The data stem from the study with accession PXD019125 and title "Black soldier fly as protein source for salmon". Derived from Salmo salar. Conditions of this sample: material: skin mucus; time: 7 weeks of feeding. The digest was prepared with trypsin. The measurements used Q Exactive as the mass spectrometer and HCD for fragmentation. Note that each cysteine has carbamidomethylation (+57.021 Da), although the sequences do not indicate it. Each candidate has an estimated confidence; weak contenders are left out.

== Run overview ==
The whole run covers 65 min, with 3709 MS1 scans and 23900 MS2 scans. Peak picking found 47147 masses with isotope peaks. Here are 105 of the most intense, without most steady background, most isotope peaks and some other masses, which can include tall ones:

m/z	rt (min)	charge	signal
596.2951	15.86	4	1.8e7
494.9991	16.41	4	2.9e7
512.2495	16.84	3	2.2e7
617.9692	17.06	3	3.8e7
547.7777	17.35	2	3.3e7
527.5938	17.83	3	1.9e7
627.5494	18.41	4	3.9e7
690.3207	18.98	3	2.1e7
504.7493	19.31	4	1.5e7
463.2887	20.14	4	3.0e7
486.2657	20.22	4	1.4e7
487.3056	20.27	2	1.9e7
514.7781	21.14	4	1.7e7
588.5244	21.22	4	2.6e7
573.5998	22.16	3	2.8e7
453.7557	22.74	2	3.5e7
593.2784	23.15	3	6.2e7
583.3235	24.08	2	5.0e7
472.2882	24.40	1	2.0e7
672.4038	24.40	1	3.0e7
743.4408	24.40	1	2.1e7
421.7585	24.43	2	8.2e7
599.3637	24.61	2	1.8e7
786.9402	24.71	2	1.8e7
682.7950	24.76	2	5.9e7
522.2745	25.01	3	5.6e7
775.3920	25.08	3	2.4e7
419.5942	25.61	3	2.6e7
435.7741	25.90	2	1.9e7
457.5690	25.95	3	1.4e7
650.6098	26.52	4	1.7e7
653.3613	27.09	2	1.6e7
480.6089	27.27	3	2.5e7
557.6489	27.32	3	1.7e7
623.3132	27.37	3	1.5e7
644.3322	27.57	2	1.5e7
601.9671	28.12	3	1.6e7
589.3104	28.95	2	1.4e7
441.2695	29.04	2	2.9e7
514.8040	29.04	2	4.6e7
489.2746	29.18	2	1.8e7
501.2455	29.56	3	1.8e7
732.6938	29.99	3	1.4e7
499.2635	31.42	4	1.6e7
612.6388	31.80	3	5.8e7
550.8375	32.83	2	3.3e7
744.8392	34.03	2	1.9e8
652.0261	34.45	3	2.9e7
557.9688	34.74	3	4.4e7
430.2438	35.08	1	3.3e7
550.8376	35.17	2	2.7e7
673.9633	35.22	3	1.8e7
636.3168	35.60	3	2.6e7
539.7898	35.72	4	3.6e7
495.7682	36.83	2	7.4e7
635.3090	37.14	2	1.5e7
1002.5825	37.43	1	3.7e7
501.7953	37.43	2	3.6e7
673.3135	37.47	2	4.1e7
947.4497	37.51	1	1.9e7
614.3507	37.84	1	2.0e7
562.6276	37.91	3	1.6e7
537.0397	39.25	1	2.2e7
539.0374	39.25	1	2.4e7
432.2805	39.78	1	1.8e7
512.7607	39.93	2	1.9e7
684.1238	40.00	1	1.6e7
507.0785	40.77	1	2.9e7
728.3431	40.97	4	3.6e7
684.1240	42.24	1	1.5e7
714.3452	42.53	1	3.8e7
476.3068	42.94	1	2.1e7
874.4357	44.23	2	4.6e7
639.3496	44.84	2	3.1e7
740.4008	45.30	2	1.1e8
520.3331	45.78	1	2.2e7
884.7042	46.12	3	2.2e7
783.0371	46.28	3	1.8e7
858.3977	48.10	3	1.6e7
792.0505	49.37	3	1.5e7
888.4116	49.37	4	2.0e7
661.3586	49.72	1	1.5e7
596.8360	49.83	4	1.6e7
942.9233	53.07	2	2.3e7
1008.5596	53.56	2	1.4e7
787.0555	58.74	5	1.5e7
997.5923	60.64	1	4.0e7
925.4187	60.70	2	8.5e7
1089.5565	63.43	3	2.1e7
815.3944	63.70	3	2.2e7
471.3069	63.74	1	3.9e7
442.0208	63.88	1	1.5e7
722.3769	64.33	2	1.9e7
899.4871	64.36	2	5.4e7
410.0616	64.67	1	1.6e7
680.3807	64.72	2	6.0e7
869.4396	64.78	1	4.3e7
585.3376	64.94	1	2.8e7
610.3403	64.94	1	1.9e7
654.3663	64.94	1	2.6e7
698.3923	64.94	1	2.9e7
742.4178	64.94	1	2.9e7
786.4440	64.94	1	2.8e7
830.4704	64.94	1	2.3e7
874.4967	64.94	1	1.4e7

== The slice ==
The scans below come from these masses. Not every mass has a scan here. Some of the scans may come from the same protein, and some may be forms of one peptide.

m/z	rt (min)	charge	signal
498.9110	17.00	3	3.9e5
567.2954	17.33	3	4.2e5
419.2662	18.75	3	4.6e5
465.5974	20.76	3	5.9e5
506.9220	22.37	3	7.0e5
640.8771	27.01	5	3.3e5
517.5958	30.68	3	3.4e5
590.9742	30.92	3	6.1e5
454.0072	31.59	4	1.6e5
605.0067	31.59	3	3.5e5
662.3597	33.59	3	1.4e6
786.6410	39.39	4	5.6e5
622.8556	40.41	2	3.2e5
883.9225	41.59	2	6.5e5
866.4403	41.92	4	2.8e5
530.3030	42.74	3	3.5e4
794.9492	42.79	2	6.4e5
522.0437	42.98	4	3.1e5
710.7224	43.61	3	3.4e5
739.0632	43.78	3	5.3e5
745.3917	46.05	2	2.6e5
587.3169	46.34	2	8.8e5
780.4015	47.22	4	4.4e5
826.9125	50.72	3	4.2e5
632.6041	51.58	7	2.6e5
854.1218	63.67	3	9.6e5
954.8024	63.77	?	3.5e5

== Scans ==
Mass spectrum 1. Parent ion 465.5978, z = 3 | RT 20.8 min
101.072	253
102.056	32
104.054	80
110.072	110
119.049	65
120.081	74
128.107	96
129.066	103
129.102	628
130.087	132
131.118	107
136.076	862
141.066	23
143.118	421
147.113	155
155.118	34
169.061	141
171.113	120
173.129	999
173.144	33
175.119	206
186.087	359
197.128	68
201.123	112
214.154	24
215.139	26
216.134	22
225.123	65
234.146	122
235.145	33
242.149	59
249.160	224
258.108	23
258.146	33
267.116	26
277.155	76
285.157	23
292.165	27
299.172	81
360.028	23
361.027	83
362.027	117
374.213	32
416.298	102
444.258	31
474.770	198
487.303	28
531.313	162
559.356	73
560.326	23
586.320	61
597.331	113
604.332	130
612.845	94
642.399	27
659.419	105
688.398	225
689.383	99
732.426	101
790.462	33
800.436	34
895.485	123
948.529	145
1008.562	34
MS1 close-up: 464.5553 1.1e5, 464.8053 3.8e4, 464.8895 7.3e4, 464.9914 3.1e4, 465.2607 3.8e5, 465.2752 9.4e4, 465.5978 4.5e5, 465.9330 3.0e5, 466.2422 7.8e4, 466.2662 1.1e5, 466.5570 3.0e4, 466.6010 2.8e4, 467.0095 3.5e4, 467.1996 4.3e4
Sequence: AVYLGTMKDKIR - 95%
Protein: Envoplakin (LOC106564908, A0A1S3L7U5)
Peak labels:
ion	m/z
y1	175.119
y3	416.298
y5	659.419
y6	790.462
y8	948.529
y8^2	474.770
y9^2	531.313
y10^2	612.845
b2	171.113
y5-17	642.399
y10-17^2	604.332
a2	143.118
Imm-M	104.054
Imm-Y	136.076

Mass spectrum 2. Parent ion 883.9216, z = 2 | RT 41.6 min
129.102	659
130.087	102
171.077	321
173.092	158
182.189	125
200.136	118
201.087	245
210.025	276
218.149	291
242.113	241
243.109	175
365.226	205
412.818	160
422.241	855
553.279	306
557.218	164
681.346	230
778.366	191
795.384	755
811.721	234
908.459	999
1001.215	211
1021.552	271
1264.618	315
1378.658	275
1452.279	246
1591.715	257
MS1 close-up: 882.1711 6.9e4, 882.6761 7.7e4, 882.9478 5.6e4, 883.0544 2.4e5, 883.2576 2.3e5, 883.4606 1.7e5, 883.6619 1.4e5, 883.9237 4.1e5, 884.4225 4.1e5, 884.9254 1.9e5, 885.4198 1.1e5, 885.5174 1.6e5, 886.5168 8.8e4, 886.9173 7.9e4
Sequence: TSAENDQLLNQMGFAK - 99%
Protein: Envoplakin (LOC106564908, A0A1S3L7U5)
Peak labels:
ion	m/z
y2	218.149
y3	365.226
y4	422.241
y5	553.279
y6	681.346
y7	795.384
y8	908.459
y9	1021.552
y11	1264.618
y12	1378.658
y1-18	129.102
y1-17	130.087
y7-17	778.366
b2-18	171.077
b3-18	242.113
int(AE-28)	173.092
int(AE)	201.087
int(NQ)	243.109

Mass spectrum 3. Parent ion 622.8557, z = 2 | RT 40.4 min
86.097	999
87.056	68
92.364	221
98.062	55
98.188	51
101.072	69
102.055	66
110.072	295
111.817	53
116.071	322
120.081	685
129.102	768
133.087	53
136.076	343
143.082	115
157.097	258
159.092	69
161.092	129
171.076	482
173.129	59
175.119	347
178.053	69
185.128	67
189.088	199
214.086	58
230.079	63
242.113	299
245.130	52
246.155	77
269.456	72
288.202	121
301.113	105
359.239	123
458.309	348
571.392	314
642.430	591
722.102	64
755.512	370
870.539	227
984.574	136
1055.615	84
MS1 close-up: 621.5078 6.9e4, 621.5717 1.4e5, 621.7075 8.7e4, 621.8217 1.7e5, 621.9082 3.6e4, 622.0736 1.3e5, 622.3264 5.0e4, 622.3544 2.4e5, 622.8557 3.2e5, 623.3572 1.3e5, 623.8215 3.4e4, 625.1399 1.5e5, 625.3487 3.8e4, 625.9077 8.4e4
Sequence: STANDLALVIAR isolated at M+1 - 99%
Protein: a variant or close relative of Envoplakin (LOC106564908, A0A1S3L7U5)
Peak labels:
ion	m/z
y1	175.119
y2	246.155
y3	359.239
y4	458.309
y5	571.392
y6	642.430
y7	755.512
y8	870.539
y9	984.574
y10	1055.615
b2	189.088
b2-18	171.076
b3-18	242.113
a2	161.092
int(LA)	185.128
int(ND)	230.079
int(AND)	301.113
Imm-L/I	86.097
Imm-N	87.056

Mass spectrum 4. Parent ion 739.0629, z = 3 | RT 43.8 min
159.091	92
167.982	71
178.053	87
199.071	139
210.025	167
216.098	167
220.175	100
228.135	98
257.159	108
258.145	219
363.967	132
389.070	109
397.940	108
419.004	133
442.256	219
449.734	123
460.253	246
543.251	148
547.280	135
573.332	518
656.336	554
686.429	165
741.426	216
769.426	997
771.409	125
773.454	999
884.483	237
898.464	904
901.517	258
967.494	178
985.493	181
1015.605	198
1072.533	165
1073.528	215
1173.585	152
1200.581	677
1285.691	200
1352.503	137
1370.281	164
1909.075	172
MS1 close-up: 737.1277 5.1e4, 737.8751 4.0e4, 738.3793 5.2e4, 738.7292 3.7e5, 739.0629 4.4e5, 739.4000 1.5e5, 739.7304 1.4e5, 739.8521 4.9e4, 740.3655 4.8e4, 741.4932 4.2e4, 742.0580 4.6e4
Sequence: AAERDLIESSQLQSLLNAQK isolated at M+1 - 99%
Protein: Envoplakin (LOC106564908, A0A1S3L7U5)
Peak labels:
ion	m/z
y4	460.253
y5	573.332
y6	686.429
y7	773.454
y8	901.517
b5	543.251
b6	656.336
b7	769.426
b8	898.464
b8^2	449.734
b9	985.493
b10	1072.533
b11	1200.581
y2-18	257.159
y2-17	258.145
y8-17	884.483
y8-18^2	442.256
y14-17^2	771.409
b9-18	967.494
a7	741.426
int(SQ)	216.098
int(LN)	228.135
b10 13C	1073.528

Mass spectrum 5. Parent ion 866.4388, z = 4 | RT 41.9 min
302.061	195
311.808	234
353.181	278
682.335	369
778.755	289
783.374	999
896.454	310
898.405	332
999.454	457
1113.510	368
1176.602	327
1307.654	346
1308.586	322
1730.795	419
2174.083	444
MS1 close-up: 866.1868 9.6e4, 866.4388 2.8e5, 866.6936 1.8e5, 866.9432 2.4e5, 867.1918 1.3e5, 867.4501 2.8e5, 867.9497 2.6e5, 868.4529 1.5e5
Sequence: SSPSSVPVPAPKERYPIAGVIDTNTDTCFSIR isolated at M+1 - 60%
Protein: Envoplakin (LOC106564908, A0A1S3L7U5), if the peptide is right
Peak labels:
ion	m/z
y5	682.335
y6	783.374
y7	898.405
y8	999.454
y9	1113.510

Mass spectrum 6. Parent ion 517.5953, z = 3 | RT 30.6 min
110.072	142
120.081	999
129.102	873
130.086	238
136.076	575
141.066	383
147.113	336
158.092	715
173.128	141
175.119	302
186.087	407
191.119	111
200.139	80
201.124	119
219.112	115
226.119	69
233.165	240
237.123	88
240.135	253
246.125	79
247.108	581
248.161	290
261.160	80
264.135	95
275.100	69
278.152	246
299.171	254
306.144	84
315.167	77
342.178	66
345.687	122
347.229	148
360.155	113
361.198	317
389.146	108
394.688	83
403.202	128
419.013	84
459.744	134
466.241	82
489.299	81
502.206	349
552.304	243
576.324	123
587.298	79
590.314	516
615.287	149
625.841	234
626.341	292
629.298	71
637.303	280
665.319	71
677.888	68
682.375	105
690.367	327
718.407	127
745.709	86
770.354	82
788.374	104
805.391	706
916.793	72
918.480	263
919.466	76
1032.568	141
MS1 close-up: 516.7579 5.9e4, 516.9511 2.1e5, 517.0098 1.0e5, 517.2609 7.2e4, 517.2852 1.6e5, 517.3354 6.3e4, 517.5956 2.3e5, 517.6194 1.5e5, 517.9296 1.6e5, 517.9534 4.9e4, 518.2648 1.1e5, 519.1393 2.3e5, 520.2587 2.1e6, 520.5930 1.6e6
Sequence: QYNNLLDNSKWR - 99%
Protein: Envoplakin (LOC106564908, A0A1S3L7U5)
Peak labels:
ion	m/z
y1	175.119
y2	361.198
y4	576.324
y5	690.367
y5^2	345.687
y6	805.391
y6^2	403.202
y7	918.480
y7^2	459.744
y1-17	158.092
y6-17	788.374
y6-17^2	394.688
b2-17	275.100
b3-17	389.146
b4-18	502.206
b5-18	615.287
a2	264.135
int(NNL)	342.178
Imm-Y	136.076
Probable co-eluting peptide: NALFASLNKGADVTK (3+), giving y1 147.113, b2 186.087, y2 248.161, b3 299.171, y3 347.229, y6 590.314, y7 718.407, y10 1032.568

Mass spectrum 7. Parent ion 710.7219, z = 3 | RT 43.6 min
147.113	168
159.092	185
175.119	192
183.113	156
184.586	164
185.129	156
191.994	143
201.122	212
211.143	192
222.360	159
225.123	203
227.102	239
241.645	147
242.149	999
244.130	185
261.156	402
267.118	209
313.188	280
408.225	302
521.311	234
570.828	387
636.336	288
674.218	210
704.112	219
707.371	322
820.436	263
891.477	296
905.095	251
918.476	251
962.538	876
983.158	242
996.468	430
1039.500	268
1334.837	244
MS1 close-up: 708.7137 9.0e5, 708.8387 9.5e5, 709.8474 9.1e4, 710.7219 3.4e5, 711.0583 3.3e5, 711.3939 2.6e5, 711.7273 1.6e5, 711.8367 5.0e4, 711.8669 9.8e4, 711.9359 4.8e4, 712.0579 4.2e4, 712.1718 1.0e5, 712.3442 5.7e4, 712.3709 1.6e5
Sequence: LQAAKDKQDGIAALADLFNK - 99%
Protein: Envoplakin (LOC106564908, A0A1S3L7U5)
Peak labels:
ion	m/z
y1	147.113
y2	261.156
y3	408.225
y4	521.311
y5	636.336
y6	707.371
y8	891.477
y9	962.538
b2	242.149
b3	313.188
y2-17	244.130
b2-17	225.123
int(IA)	185.129

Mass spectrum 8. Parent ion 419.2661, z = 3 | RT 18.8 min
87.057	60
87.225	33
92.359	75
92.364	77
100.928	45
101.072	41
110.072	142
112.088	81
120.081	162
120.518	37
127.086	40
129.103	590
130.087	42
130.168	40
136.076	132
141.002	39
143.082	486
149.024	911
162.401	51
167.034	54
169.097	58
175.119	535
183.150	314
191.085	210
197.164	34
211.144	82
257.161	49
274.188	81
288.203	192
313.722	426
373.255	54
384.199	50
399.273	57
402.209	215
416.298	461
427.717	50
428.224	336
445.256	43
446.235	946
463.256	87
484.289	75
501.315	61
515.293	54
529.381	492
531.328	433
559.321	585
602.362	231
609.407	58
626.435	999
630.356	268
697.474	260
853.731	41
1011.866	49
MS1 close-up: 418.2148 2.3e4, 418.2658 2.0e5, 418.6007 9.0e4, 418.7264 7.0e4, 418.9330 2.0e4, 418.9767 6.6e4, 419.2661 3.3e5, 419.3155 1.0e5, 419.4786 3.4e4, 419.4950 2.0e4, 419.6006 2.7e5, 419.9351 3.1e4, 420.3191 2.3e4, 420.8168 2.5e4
Sequence: RSTTIAPLKLR - 99%
Protein: Envoplakin (LOC106564908, A0A1S3L7U5)
Peak labels:
ion	m/z
y1	175.119
y2	288.203
y3	416.298
y4	529.381
y5	626.435
y5^2	313.722
y6	697.474
b4	446.235
b5	559.321
b6	630.356
y3-17	399.273
y5-17	609.407
b4-18	428.224
a5	531.328
a6	602.362
int(AP)	169.097
int(PL-28)	183.150
int(PL)	211.144
Imm-R-17	112.088

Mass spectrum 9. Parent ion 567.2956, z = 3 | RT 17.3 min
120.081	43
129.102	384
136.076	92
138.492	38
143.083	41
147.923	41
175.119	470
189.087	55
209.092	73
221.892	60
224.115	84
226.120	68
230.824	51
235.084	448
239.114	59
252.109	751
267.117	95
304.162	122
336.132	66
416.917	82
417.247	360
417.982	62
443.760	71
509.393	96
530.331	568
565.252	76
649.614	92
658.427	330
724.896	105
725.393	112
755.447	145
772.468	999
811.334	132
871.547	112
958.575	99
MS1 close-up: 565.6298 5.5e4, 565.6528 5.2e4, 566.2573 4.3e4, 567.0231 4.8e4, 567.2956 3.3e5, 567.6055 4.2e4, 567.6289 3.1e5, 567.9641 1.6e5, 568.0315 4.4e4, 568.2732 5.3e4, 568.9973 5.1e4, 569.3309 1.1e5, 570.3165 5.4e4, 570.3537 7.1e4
Sequence: NHTSTSNSVNKLLER - 99%
Protein: Caveolae-associated protein 2 (cavin2, A0A1S3PL20)
Peak labels:
ion	m/z
y1	175.119
y2	304.162
y3	417.247
y4	530.331
y5	658.427
y6	772.468
y7	871.547
y8	958.575
y13^2	724.896
b2	252.109
y6-17	755.447
b2-17	235.084
b3-17	336.132
b8-18	811.334
a2	224.115
int(TS)	189.087
int(HT)	239.114
y13^2 13C	725.393

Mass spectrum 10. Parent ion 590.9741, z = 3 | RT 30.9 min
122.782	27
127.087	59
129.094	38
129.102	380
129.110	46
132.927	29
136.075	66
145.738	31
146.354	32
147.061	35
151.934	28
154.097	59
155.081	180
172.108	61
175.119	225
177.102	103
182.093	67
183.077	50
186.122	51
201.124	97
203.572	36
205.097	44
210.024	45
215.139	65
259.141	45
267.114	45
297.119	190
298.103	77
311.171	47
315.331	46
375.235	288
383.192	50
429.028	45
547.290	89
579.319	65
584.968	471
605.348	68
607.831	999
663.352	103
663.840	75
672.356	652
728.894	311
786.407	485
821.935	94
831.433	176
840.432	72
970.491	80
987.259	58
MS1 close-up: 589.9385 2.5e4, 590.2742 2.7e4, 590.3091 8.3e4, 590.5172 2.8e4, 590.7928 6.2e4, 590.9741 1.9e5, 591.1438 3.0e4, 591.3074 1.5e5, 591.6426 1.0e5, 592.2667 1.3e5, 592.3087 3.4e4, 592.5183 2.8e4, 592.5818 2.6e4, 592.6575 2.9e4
Sequence: QADLEGAVRGVQGDVTR - 99%
Protein: Caveolae-associated protein 2 (cavin2, A0A1S3PL20)
Peak labels:
ion	m/z
y1	175.119
y3	375.235
y5	547.290
y8	831.433
y11^2	579.319
y12^2	607.831
y13^2	672.356
y14^2	728.894
y15^2	786.407
y16^2	821.935
y2-17	259.141
y9-17	970.491
y13-18^2	663.352
y13-17^2	663.840
b2-18	182.093
b2-17	183.077
b3-18	297.119
b3-17	298.103
a2	172.108
parent-18^3	584.968
int(VT)	201.124

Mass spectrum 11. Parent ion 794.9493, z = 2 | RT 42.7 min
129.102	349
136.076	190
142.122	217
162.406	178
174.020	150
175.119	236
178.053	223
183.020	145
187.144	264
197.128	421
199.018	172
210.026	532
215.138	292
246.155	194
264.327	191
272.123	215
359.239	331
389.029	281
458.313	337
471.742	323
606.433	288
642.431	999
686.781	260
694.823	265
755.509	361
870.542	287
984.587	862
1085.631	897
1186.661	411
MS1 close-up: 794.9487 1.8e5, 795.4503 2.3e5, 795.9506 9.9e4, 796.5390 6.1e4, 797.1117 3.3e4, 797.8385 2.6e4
Sequence: ITTSTTNDLALVIAR - 99%
Protein: Envoplakin (LOC106564908, A0A1S3L7U5)
Peak labels:
ion	m/z
y1	175.119
y2	246.155
y3	359.239
y4	458.313
y6	642.431
y7	755.509
y8	870.542
y9	984.587
y10	1085.631
y11	1186.661
b2	215.138
b2-18	197.128
a2	187.144

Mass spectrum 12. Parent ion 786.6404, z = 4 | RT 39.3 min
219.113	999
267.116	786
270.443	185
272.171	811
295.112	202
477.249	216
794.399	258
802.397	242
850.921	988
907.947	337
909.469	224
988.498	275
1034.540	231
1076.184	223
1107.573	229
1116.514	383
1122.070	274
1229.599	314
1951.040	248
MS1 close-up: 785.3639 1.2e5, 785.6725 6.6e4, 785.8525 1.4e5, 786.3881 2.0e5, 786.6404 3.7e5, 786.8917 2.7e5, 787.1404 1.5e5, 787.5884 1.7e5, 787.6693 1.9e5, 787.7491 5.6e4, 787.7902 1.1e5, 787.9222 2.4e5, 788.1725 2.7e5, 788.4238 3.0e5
Sequence: YMEVQHLTGGLVNPNNTDRVGIQEAMGAK isolated at M+1 - 90%
Protein: Envoplakin (LOC106564908, A0A1S3L7U5)
Peak labels:
ion	m/z
y5	477.249
y15^2	802.397
y16^2	850.921
y17^2	907.947
b2	295.112
b10	1116.514
b11	1229.599
a2	267.116

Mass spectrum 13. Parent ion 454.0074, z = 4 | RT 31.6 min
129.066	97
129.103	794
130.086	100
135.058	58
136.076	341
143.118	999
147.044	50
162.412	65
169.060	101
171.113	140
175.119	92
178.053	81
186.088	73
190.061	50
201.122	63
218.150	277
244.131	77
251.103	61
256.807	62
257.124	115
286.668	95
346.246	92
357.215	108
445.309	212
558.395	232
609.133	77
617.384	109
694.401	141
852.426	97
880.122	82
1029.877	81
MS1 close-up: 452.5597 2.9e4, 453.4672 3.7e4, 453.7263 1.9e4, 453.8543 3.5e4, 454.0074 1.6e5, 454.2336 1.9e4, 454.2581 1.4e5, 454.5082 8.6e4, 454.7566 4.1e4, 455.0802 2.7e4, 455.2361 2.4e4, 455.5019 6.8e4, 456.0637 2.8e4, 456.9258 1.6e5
Sequence: AVAGQLDKLDEDLVKAK - 90%
Protein: Envoplakin (LOC106564908, A0A1S3L7U5)
Peak labels:
ion	m/z
y2	218.150
y3	346.246
y4	445.309
y5	558.395
b2	171.113
y1-18	129.103
y1-17	130.086
y2-17	201.122
a2	143.118
int(AG)	129.066
int(GQ)	186.088
int(DK)	244.131
int(AGQ)	257.124
int(LDK)	357.215

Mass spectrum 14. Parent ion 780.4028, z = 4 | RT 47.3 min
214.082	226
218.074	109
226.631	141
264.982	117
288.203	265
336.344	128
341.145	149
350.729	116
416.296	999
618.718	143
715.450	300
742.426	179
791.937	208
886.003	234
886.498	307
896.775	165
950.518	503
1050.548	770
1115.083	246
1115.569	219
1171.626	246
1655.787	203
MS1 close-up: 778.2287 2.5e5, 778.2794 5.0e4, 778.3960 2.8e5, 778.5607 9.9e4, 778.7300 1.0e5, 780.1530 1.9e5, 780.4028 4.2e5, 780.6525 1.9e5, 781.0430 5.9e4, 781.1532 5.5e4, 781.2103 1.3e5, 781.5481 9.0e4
Sequence: SGSAMTLQLEAEESTVQRNEQLLADLRK isolated at M+1 - 90%
Protein: Envoplakin (LOC106564908, A0A1S3L7U5)
Peak labels:
ion	m/z
y3	416.296
y6	715.450
y12^2	742.426
y15^2	886.003
y16^2	950.518
y18^2	1050.548
y19^2	1115.083
y20^2	1171.626
b3-18	214.082
y15^2 13C	886.498

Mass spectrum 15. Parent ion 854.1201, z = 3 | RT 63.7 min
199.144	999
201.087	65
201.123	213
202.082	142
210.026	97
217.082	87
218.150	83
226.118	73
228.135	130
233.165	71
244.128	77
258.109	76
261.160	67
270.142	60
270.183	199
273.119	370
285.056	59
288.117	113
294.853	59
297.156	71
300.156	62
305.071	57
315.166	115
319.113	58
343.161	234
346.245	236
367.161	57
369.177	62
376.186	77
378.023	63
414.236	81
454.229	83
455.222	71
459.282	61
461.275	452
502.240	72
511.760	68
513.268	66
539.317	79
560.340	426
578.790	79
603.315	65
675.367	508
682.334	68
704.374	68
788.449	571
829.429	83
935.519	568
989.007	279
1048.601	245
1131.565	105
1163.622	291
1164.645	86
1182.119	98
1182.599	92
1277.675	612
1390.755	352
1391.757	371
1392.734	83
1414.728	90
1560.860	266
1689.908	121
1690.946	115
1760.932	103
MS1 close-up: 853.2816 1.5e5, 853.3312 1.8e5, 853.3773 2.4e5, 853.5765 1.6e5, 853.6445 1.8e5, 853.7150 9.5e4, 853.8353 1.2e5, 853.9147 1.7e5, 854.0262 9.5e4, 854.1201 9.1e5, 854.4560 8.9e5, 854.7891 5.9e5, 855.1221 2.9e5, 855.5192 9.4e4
Sequence: VVASNLSEAEGLLNDLFLDVDKAK - 99%
Protein: Envoplakin (LOC106564908, A0A1S3L7U5)
Peak labels:
ion	m/z
y2	218.150
y3	346.245
y4	461.275
y5	560.340
y6	675.367
y7	788.449
y8	935.519
y9	1048.601
y10	1163.622
y11	1277.675
y12	1390.755
y14	1560.860
y15	1689.908
y16	1760.932
y18^2	989.007
b2	199.144
b3	270.183
y2-17	201.123
b5-17	454.229
int(EA)	201.087
int(SN)	202.082
int(SE)	217.082
int(NL)	228.135
int(LF-28)	233.165
int(DK)	244.128
int(AEG)	258.109
int(LF)	261.160
int(ASN)	273.119
int(SEA)	288.117
int(SNL-18)	297.156
int(EGL)	300.156
int(SNL)	315.166
int(LND)	343.161
int(DLF)	376.186
int(VDKA)	414.236
y12 13C	1391.757

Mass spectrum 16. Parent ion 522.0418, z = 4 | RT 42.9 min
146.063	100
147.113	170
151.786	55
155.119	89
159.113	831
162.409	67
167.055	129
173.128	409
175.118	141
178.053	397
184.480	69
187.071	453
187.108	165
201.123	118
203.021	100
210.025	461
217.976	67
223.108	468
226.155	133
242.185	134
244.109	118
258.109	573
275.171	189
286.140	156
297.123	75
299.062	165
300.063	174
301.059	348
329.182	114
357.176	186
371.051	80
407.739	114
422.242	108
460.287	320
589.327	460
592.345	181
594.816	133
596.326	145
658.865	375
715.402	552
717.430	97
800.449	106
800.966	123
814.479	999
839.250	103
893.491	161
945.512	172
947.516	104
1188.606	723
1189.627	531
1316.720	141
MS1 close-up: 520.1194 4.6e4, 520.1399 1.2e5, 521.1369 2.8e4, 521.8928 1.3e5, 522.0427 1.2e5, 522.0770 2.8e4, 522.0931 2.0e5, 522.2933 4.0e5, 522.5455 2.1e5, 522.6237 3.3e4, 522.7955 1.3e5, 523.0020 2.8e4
Sequence: LSVGEAVLKGWMPKETALR - 99%
Protein: Envoplakin (LOC106564908, A0A1S3L7U5)
Peak labels:
ion	m/z
y1	175.118
y4	460.287
y5	589.327
y6	717.430
y7	814.479
y7^2	407.739
y8	945.512
y10	1188.606
y10^2	594.816
y11	1316.720
y11^2	658.865
y12^2	715.402
y14^2	800.449
y16^2	893.491
b2	201.123
b18-17^2	947.516
a2	173.128
int(SV-28)	159.113
int(GE)	187.071
int(SV)	187.108
int(PK)	226.155
int(LK)	242.185
int(GW)	244.109
int(GEA)	258.109
int(VGE)	286.140
int(VGEA)	357.176

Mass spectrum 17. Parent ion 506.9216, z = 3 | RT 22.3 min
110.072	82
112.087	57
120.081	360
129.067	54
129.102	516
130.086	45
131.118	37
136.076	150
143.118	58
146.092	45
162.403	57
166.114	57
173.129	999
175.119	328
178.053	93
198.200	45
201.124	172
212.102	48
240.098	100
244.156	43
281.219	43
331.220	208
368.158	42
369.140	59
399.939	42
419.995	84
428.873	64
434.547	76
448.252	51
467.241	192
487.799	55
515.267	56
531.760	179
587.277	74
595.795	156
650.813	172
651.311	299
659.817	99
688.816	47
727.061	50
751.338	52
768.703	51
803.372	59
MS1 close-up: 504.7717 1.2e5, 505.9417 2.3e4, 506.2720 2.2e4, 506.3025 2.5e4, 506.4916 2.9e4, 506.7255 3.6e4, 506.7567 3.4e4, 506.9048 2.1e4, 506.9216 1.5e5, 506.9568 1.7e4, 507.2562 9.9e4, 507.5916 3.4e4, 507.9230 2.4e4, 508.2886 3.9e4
Sequence: SLQQELSAESDRR - 99%
Protein: Envoplakin (LOC106564908, A0A1S3L7U5)
Peak labels:
ion	m/z
y1	175.119
y2	331.220
y2^2	166.114
y8^2	467.241
y9^2	531.760
y10^2	595.795
y11^2	659.817
b2	201.124
y4-18	515.267
y10-17^2	587.277
y11-18^2	650.813
y11-17^2	651.311
a2	173.129
Imm-R-17	112.087

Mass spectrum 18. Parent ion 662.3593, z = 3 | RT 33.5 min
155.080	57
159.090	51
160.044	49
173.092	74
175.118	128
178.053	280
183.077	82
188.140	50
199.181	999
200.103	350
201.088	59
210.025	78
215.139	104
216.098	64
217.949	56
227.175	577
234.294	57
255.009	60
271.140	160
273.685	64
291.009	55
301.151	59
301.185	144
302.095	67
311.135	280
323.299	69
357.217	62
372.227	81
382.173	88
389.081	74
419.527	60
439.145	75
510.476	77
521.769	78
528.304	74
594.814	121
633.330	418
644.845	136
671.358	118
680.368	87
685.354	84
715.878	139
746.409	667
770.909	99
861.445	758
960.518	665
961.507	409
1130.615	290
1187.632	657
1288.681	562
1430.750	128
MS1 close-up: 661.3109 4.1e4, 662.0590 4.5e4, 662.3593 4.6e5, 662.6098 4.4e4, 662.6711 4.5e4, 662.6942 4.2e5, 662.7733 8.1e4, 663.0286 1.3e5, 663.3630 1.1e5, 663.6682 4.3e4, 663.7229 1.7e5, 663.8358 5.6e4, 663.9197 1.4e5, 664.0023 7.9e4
Sequence: LLEAQAATGGIVDISNKER - 99%
Protein: Envoplakin (LOC106564908, A0A1S3L7U5)
Peak labels:
ion	m/z
y1	175.118
y5	633.330
y6	746.409
y7	861.445
y8	960.518
y10	1130.615
y11	1187.632
y12	1288.681
y12^2	644.845
y13^2	680.368
y14	1430.750
y14^2	715.878
b2	227.175
y9-18^2	528.304
y13-18^2	671.358
y15-18^2	770.909
a2	199.181
int(AT-18)	155.080
int(AT)	173.092
int(EA-18)	183.077
int(AQ)	200.103
int(EA)	201.088
int(TGG)	216.098
int(AQA)	271.140
int(AATG)	301.151

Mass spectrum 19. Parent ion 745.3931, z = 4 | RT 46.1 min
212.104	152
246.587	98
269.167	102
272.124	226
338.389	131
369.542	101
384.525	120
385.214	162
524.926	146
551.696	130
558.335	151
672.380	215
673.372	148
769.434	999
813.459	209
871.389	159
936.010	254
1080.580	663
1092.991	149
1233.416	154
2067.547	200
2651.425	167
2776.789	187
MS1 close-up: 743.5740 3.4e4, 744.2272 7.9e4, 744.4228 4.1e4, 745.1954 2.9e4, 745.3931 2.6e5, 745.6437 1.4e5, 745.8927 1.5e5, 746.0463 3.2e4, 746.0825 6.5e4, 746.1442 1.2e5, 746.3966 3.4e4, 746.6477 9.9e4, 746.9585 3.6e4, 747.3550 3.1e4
Sequence: VDGIVSGFEEKLNKDGPIPDVPNAIQAR - 60%
Protein: Envoplakin (LOC106564908, A0A1S3L7U5), if the peptide is right
Peak labels:
ion	m/z
y5	558.335
y6	672.380
y7	769.434
y10	1080.580
b3	272.124
int(PN)	212.104

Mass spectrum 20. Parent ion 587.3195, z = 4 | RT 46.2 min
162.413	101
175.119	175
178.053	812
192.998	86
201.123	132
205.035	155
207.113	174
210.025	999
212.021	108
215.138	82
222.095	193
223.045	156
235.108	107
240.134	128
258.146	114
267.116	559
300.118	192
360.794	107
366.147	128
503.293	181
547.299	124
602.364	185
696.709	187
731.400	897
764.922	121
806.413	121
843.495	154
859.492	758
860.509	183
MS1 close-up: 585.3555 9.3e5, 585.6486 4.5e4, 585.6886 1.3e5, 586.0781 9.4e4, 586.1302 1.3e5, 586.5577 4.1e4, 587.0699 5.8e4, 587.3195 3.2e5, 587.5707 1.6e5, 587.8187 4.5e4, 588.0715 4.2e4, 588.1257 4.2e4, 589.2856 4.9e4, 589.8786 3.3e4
Sequence: SGLEGEKIETDTLLKEVSQLR isolated at M+1 - 90%
Protein: Envoplakin (LOC106564908, A0A1S3L7U5)
Peak labels:
ion	m/z
y1	175.119
y4	503.293
y5	602.364
y6	731.400
y7	859.492
y18^3	696.709
b3	258.146
b3-18	240.134

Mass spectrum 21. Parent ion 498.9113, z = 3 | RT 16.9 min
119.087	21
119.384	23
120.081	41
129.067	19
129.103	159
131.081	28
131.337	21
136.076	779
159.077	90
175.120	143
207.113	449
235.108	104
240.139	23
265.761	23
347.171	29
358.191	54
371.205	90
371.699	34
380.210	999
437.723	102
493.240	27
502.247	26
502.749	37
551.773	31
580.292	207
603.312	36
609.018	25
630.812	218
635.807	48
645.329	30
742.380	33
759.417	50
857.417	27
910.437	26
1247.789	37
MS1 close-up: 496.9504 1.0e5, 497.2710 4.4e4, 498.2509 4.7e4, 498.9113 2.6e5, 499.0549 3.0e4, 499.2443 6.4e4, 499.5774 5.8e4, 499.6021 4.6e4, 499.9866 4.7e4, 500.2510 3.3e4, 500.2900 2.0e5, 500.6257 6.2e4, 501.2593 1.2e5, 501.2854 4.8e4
Sequence: AYTGVEDPTTRER - 99%
Protein: Envoplakin (LOC106564908, A0A1S3L7U5)
Peak labels:
ion	m/z
y1	175.120
y6	759.417
y6^2	380.210
y7^2	437.723
y8^2	502.247
y9^2	551.773
y10^2	580.292
y11^2	630.812
b2	235.108
y5-17	645.329
y6-17	742.380
y6-18^2	371.205
y6-17^2	371.699
y7-17	857.417
a2	207.113
parent-17^3	493.240
int(TG-28)	131.081
int(TG)	159.077
Imm-Y	136.076

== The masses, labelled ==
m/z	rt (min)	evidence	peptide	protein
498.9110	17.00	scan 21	AYTGVEDPTTRER	Envoplakin (A0A1S3L7U5)
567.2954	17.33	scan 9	NHTSTSNSVNKLLER	cavin2
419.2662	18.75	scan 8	RSTTIAPLKLR	Envoplakin (A0A1S3L7U5)
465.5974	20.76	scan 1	AVYLGTMKDKIR	Envoplakin (A0A1S3L7U5)
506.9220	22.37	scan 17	SLQQELSAESDRR	Envoplakin (A0A1S3L7U5)
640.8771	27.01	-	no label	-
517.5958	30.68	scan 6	QYNNLLDNSKWR	Envoplakin (A0A1S3L7U5)
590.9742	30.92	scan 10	QADLEGAVRGVQGDVTR	cavin2
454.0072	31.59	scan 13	AVAGQLDKLDEDLVKAK	Envoplakin (A0A1S3L7U5)
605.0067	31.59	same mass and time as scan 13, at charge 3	AVAGQLDKLDEDLVKAK	Envoplakin (A0A1S3L7U5)
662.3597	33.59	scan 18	LLEAQAATGGIVDISNKER	Envoplakin (A0A1S3L7U5)
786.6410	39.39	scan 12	YMEVQHLTGGLVNPNNTDRVGIQEAMGAK isolated at M+1	Envoplakin (A0A1S3L7U5)
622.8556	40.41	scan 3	STANDLALVIAR isolated at M+1	a variant or close relative of Envoplakin (A0A1S3L7U5)
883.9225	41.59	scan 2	TSAENDQLLNQMGFAK	Envoplakin (A0A1S3L7U5)
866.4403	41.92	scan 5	SSPSSVPVPAPKERYPIAGVIDTNTDTCFSIR isolated at M+1 (uncertain)	Envoplakin (A0A1S3L7U5), if the peptide is right
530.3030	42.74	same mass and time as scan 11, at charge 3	ITTSTTNDLALVIAR	Envoplakin (A0A1S3L7U5)
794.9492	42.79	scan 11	ITTSTTNDLALVIAR	Envoplakin (A0A1S3L7U5)
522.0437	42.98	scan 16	LSVGEAVLKGWMPKETALR	Envoplakin (A0A1S3L7U5)
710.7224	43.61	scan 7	LQAAKDKQDGIAALADLFNK	Envoplakin (A0A1S3L7U5)
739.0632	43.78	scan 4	AAERDLIESSQLQSLLNAQK isolated at M+1	Envoplakin (A0A1S3L7U5)
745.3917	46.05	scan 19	VDGIVSGFEEKLNKDGPIPDVPNAIQAR (uncertain)	Envoplakin (A0A1S3L7U5), if the peptide is right
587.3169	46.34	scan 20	SGLEGEKIETDTLLKEVSQLR isolated at M+1	Envoplakin (A0A1S3L7U5)
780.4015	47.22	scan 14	SGSAMTLQLEAEESTVQRNEQLLADLRK isolated at M+1	Envoplakin (A0A1S3L7U5)
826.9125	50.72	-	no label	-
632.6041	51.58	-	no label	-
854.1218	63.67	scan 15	VVASNLSEAEGLLNDLFLDVDKAK	Envoplakin (A0A1S3L7U5)
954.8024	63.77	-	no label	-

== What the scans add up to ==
- Scans 1, 2, 3, 4, 6, 7, 8, 11, 12, 13, 14, 15, 16, 17, 18, 20 and 21: 17 peptides of Envoplakin (LOC106564908, A0A1S3L7U5) or of its close relatives. Scans 5 and 19 may belong here too.
- Scans 9 and 10: 2 peptides of Caveolae-associated protein 2 (cavin2, A0A1S3PL20). These scans cover residues 109-125 and 129-143 of its 480 residues.